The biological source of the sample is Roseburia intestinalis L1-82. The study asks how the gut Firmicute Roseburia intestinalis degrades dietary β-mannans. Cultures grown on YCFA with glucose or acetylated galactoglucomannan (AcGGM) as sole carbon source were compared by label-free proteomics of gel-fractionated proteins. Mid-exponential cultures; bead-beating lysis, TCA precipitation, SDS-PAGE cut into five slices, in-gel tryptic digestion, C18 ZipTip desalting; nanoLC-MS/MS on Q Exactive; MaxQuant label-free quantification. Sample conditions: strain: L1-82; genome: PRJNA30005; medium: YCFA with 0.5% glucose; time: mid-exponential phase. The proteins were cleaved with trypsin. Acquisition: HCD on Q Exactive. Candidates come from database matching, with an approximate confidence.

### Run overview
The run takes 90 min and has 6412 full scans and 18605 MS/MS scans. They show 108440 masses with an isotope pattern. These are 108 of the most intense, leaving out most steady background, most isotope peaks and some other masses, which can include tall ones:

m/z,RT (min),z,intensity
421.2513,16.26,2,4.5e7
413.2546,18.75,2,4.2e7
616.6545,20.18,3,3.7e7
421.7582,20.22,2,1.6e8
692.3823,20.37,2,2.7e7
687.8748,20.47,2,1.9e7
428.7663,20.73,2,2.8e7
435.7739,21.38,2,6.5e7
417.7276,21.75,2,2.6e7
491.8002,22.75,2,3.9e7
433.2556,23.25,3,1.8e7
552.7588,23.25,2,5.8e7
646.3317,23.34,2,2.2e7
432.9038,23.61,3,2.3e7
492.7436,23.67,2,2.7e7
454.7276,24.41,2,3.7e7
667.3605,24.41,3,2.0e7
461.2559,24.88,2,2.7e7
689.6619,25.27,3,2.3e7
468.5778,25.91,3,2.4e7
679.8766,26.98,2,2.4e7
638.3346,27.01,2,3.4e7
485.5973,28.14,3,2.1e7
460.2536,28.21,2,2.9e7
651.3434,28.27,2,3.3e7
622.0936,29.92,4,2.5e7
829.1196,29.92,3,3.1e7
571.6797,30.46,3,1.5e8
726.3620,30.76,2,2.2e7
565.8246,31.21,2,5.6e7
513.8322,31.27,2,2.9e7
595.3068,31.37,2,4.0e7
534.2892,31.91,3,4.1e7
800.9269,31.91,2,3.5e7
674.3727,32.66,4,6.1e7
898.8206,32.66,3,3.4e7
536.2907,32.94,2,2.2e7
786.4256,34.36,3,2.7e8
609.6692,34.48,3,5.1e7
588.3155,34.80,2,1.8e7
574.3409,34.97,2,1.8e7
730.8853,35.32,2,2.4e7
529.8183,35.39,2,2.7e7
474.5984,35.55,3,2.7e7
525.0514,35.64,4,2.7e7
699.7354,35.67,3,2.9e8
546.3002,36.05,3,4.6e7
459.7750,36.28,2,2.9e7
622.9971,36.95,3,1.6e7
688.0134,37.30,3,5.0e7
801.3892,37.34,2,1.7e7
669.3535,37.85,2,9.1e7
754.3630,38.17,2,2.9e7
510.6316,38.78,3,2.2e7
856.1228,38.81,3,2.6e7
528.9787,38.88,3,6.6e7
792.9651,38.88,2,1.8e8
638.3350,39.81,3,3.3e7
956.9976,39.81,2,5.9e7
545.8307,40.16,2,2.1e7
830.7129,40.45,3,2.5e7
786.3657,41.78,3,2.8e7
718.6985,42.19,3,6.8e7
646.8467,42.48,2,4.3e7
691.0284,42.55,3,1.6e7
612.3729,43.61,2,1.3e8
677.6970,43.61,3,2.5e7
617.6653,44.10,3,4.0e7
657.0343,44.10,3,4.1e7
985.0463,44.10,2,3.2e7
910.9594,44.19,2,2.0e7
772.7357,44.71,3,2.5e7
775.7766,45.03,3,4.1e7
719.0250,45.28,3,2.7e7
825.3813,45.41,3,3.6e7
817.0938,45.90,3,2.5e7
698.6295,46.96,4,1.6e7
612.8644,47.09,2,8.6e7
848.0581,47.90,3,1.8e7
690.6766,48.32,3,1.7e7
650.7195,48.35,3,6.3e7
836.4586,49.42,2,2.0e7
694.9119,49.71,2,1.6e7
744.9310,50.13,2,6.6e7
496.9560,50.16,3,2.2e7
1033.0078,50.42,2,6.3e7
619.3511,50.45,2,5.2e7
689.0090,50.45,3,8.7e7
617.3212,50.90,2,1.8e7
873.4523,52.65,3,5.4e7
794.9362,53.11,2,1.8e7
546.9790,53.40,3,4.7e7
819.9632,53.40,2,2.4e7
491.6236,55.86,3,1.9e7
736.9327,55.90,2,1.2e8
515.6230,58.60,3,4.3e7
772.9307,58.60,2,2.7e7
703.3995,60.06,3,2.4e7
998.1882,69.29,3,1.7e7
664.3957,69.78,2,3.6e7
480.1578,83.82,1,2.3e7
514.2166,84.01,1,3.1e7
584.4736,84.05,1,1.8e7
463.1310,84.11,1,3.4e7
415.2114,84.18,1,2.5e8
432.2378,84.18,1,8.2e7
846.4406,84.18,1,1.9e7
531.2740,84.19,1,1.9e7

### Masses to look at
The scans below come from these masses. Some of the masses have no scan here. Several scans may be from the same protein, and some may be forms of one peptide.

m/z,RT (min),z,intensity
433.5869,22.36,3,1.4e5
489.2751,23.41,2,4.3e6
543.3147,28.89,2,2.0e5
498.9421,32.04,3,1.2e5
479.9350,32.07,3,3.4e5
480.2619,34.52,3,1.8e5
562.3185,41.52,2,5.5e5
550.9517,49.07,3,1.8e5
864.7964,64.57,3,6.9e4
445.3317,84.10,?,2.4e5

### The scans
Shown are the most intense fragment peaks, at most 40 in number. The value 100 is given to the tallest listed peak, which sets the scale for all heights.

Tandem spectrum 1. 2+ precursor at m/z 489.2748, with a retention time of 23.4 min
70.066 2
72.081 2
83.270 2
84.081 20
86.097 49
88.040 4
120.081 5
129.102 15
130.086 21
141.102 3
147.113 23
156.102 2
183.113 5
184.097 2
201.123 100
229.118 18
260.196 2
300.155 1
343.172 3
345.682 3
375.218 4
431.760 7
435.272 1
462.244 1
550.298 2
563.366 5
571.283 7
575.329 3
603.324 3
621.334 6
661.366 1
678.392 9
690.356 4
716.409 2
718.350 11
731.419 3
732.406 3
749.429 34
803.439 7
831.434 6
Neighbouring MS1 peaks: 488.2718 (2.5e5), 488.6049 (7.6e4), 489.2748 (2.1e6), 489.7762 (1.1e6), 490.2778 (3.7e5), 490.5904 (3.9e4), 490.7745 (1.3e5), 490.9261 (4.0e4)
Marked peaks: 147.113 is y1 +K, 260.196 is y2 +I, 563.366 is y4 +RF, 678.392 is y5 +D, 749.429 is y6 +A, 375.218 is y6^2, 431.760 is y7^2 +L, 229.118 is b2 +DL, 300.155 is b3 +A, 571.283 is b5 +DR, 718.350 is b6 +F, 831.434 is b7 +I, 129.102 is y1-H2O, 130.086 is y1-NH3, 661.366 is y5-NH3, 731.419 is y6-H2O, 732.406 is y6-NH3, 88.040 is a1, 201.123 is a2, 690.356 is a6, 803.439 is a7, 343.172 is int. ADR, 84.081 is imm(K-NH3), 86.097 is imm(L/I), 120.081 is imm(F)
First choice: DLADRFIK
Chance of being right: 99%
Other candidates: n/a
Protein: Phosphoenolpyruvate carboxykinase (ATP) (pckA, C7GDF5)

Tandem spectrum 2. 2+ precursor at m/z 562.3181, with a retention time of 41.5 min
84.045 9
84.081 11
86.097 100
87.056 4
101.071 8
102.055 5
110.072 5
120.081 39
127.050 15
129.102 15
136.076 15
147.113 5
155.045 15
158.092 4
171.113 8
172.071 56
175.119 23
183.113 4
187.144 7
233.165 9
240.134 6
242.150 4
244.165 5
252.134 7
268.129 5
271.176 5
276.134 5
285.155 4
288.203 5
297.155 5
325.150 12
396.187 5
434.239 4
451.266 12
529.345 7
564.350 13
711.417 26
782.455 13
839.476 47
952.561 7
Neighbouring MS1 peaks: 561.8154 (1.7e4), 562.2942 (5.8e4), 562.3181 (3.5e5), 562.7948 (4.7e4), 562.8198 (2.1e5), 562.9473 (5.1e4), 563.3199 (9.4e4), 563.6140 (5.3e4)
Marked peaks: 175.119 is y1 +R, 288.203 is y2 +L, 451.266 is y3 +Y, 564.350 is y4 +I, 711.417 is y5 +F, 782.455 is y6 +A, 839.476 is y7 +G, 952.561 is y8 +L, 172.071 is b2 +GN, 285.155 is b3 +L, 158.092 is y1-NH3, 271.176 is y2-NH3, 434.239 is y3-NH3, 155.045 is b2-NH3, 268.129 is b3-NH3, 325.150 is b4-NH3, 396.187 is b5-NH3, 171.113 is int. LG, 242.150 is int. LGA, 276.134 is int. GAF, 86.097 is imm(L/I), 87.056 is imm(N), 120.081 is imm(F), 136.076 is imm(Y)
First choice: GNLGAFIYLR
Chance of being right: 99%
Other candidates: n/a
Protein: Purine nucleoside phosphorylase (yfiH, C7GGF5)

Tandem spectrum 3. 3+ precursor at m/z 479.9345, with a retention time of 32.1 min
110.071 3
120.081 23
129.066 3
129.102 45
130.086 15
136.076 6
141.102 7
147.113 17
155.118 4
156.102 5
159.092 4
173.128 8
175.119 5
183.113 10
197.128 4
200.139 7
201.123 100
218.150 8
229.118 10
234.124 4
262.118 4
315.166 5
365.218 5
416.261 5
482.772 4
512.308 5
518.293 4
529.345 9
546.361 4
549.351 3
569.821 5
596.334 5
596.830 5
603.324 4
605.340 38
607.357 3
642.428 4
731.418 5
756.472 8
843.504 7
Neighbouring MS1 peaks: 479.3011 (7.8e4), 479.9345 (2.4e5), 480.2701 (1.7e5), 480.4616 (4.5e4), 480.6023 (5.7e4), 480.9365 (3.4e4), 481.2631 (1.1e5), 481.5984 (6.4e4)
Against scan 1, the neutral mass is about 460.25 Da heavier. Shared peaks include that scan's b2 and y1. Moved by the same mass, divided by the ion's charge: scan 1's y6^2 to 605.340 (y10^2 here).
Marked peaks: 147.113 is y1 +K, 218.150 is y2 +A, 365.218 is y3 +F, 183.113 is y3^2, 607.357 is y5 +KN, 512.308 is y8^2 +RFI, 569.821 is y9^2 +D, 605.340 is y10^2 +A, 229.118 is b2 +DL, 129.102 is y1-H2O, 130.086 is y1-NH3, 200.139 is y2-H2O, 596.334 is y10-H2O^2, 596.830 is y10-NH3^2, 201.123 is a2, 234.124 is int. NF-CO, 262.118 is int. NF, 120.081 is imm(F)
First choice: DLADRFIKNFAK
Chance of being right: 99%
Other candidates: n/a
Protein: Phosphoenolpyruvate carboxykinase (ATP) (pckA, C7GDF5)

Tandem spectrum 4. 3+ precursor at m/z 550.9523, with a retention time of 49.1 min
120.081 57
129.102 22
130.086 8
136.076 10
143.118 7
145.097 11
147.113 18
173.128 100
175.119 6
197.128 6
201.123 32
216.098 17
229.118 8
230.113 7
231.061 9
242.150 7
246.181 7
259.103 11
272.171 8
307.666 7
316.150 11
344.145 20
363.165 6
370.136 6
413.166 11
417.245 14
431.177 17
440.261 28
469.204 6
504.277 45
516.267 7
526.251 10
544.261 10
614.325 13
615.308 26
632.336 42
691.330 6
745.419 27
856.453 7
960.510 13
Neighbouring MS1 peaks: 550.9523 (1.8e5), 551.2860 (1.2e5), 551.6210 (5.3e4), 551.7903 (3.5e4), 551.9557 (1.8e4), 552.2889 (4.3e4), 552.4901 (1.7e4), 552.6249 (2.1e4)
Marked peaks: 147.113 is y1 +K, 246.181 is y2 +V, 417.245 is y4 +GN, 504.277 is y5 +S, 632.336 is y6 +Q, 745.419 is y7 +I, 960.510 is y9 +SQ, 201.123 is b2 +SL, 316.150 is b3 +D, 431.177 is b4 +D, 544.261 is b5 +L, 691.330 is b6 +F, 129.102 is y1-H2O, 130.086 is y1-NH3, 614.325 is y6-H2O, 615.308 is y6-NH3, 307.666 is y6-H2O^2, 856.453 is y8-NH3, 413.166 is b4-H2O, 526.251 is b5-H2O, 173.128 is a2, 516.267 is a5, 216.098 is int. SQ, 229.118 is int. LD, 231.061 is int. DD, 242.150 is int. QI, 259.103 is int. SGN, 344.145 is int. LDD, 363.165 is int. FSQ, 120.081 is imm(F)
First choice: SLDDLFSQIQSGNVK
Chance of being right: 99%
Other candidates: n/a
Protein: Translation initiation factor IF-2 (infB, C7GDK7)

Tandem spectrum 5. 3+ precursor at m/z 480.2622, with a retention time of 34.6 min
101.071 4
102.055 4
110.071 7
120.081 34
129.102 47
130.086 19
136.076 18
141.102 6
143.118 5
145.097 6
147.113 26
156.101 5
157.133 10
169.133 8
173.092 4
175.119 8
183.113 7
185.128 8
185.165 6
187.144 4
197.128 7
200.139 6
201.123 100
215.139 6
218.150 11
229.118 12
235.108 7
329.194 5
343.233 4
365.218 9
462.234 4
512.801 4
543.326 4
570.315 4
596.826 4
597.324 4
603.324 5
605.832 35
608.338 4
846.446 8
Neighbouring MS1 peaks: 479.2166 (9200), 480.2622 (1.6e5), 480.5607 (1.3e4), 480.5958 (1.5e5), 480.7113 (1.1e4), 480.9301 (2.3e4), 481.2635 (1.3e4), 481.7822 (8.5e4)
Compared with scan 3, the neutral mass is about 0.98 Da heavier. Recurring here: scan 3's b2, y1, y2, y3 and y3^2. Shifted by that mass, divided by the ion's charge: scan 3's y5 to 608.338, y8^2 to 512.801, y9^2 to 570.315, y10^2 to 605.832.
Marked peaks: 147.113 is y1 +K, 218.150 is y2 +A, 365.218 is y3 +F, 183.113 is y3^2, 608.338 is y5 +KN[Deamidated], 512.801 is y8^2 +RFI, 570.315 is y9^2 +D, 605.832 is y10^2 +A, 229.118 is b2 +DL, 129.102 is y1-H2O, 130.086 is y1-NH3, 200.139 is y2-H2O, 462.234 is y4-H2O, 596.826 is y10-H2O^2, 597.324 is y10-NH3^2, 201.123 is a2, 157.133 is int. LA-CO, 185.128 is int. LA, 120.081 is imm(F)
First choice: DLADRFIKN[Deamidated]FAK
Chance of being right: 95%
Other candidates: n/a
Protein: Phosphoenolpyruvate carboxykinase (ATP) (pckA, C7GDF5)

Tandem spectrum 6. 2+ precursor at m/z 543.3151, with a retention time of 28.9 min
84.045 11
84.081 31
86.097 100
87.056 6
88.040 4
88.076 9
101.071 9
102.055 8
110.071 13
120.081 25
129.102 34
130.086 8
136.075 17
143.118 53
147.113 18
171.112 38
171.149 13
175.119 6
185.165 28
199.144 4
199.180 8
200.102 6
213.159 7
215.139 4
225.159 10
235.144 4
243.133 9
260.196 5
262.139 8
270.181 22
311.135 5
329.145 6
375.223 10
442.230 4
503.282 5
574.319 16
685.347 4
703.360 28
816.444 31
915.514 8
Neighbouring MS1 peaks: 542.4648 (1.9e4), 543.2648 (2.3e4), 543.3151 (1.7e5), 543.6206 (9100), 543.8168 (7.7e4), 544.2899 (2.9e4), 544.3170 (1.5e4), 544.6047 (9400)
Marked peaks: 147.113 is y1 +K, 262.139 is y2 +D, 375.223 is y3 +L, 503.282 is y4 +Q, 574.319 is y5 +A, 703.360 is y6 +E, 816.444 is y7 +I, 915.514 is y8 +V, 171.112 is b2 +GL, 270.181 is b3 +V, 129.102 is y1-H2O, 130.086 is y1-NH3, 685.347 is y6-H2O, 143.118 is a2, 185.165 is int. LV-CO, 200.102 is int. AQ, 213.159 is int. LV, 215.139 is int. IE-CO, 243.133 is int. IE, 311.135 is int. EAQ-H2O, 329.145 is int. EAQ, 442.230 is int. IEAQ, 84.045 is imm(E-H2O), 84.081 is imm(K-NH3), 86.097 is imm(L/I), 88.040 is imm(D), 101.071 is imm(Q), 102.055 is imm(E)
First choice: GLVIEAQLDK
Chance of being right: 99%
Other candidates: n/a
Protein: Translation initiation factor IF-2 (infB, C7GDK7)

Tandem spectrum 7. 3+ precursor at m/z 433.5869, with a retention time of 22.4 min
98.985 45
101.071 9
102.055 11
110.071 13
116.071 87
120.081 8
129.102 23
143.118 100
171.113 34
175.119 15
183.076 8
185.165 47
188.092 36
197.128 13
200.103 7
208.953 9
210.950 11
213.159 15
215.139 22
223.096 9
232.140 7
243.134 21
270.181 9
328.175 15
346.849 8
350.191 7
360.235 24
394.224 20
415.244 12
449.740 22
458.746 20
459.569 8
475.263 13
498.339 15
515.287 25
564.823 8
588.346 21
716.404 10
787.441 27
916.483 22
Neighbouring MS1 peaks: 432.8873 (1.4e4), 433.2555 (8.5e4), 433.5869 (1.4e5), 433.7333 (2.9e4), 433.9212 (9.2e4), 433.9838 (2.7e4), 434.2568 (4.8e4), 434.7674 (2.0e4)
Relative to scan 6, the neutral mass is about 213.12 Da heavier. The peaks in common include that scan's b2 and b3. Moved by the same mass: scan 6's y1 to 360.235 (y3 here), y2 to 475.263 (y4 here), y3 to 588.346 (y5 here), y4 to 716.404 (y6 here), y5 to 787.441 (y7 here).
Marked peaks: 175.119 is y1 +R, 232.140 is y2 +G, 360.235 is y3 +K, 475.263 is y4 +D, 588.346 is y5 +L, 716.404 is y6 +Q, 787.441 is y7 +A, 394.224 is y7^2, 916.483 is y8 +E, 458.746 is y8^2, 515.287 is y9^2 +I, 564.823 is y10^2 +V, 171.113 is b2 +GL, 270.181 is b3 +V, 350.191 is y6-NH3^2, 449.740 is y8-H2O^2, 143.118 is a2, 185.165 is int. LV-CO, 200.103 is int. AQ, 213.159 is int. LV, 215.139 is int. IE-CO, 243.134 is int. IE, 101.071 is imm(Q), 102.055 is imm(E)
First choice: GLVIEAQLDKGR
Chance of being right: 99%
Other candidates: n/a
Protein: Translation initiation factor IF-2 (infB, C7GDK7)

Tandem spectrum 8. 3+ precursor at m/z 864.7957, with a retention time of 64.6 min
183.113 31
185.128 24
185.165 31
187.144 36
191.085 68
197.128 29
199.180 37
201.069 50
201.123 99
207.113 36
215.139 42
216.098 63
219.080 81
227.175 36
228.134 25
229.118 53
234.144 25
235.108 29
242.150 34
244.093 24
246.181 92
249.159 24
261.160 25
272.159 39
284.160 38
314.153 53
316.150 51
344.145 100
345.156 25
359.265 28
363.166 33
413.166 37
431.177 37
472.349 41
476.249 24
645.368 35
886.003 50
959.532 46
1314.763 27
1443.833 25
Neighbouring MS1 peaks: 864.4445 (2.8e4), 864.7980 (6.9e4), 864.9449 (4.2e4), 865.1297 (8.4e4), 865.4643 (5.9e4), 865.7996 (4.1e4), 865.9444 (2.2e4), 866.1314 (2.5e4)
Marked peaks: 246.181 is y2 +VK, 359.265 is y3 +I, 472.349 is y4 +I, 1314.763 is y12, 886.003 is y16^2, 959.532 is y17^2 +F, 219.080 is b2 +MS, 201.069 is b2-H2O, 314.153 is b3-H2O, 191.085 is a2, 316.150 is int. SLD, 344.145 is int. LDD, 345.156 is int. FSQ-H2O, 363.166 is int. FSQ, 431.177 is int. SLDD, 476.249 is int. LFSQ
First choice: MSLDDLFSQIQSGNVKELDIIVK
Chance of being right: 90%
Other candidates: n/a
Protein: Translation initiation factor IF-2 (infB, C7GDK7)

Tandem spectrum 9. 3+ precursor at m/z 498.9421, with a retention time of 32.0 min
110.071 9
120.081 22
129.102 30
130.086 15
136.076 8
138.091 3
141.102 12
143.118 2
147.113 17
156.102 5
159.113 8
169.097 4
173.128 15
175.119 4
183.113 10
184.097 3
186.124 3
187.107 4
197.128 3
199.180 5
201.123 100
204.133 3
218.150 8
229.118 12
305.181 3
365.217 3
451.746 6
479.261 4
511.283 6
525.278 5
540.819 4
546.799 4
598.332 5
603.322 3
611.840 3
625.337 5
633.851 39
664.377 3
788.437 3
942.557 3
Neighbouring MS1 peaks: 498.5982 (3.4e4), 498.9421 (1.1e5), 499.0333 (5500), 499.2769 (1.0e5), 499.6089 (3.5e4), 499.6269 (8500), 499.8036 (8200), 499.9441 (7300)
Compared with scan 3, the neutral mass is about 57.02 Da heavier. Recurring here: that scan's b2, y1, y2, y3 and y3^2. Moved by the same mass, divided by the ion's charge: that scan's y5 to 664.377, y8^2 to 540.819, y9^2 to 598.332, y10^2 to 633.851.
Marked peaks: 147.113 is y1 +K, 218.150 is y2 +A, 365.217 is y3 +F, 183.113 is y3^2, 479.261 is y4 +N, 664.377 is y5 +K[Carbamidomethyl], 540.819 is y8^2 +RFI, 598.332 is y9^2 +D, 633.851 is y10^2 +A, 229.118 is b2 +DL, 129.102 is y1-H2O, 130.086 is y1-NH3, 625.337 is y10-NH3^2, 201.123 is a2, 120.081 is imm(F)
First choice: DLADRFIK[Carbamidomethyl]NFAK
Chance of being right: 90%
Other candidates: n/a
Protein: Phosphoenolpyruvate carboxykinase (ATP) (pckA, C7GDF5)

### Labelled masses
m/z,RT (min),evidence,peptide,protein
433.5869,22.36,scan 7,GLVIEAQLDKGR,infB
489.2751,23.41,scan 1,DLADRFIK,pckA
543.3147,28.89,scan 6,GLVIEAQLDK,infB
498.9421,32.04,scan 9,DLADRFIK[Carbamidomethyl]NFAK,pckA
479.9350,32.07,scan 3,DLADRFIKNFAK,pckA
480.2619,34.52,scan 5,DLADRFIKN[Deamidated]FAK,pckA
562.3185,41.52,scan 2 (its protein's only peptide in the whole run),GNLGAFIYLR,yfiH (rests on one peptide)
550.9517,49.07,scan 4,SLDDLFSQIQSGNVK,infB
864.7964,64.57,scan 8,MSLDDLFSQIQSGNVKELDIIVK,infB
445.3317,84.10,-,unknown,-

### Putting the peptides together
- Scans 1, 3, 5 and 9: 2 peptides of Phosphoenolpyruvate carboxykinase (ATP) (pckA, C7GDF5). These scans cover residues 506-517 of its 534 residues.
- Scans 4, 6, 7 and 8: 4 peptides of Translation initiation factor IF-2 (infB, C7GDK7). These scans cover residues 665-676 and 771-793 of its 986 residues.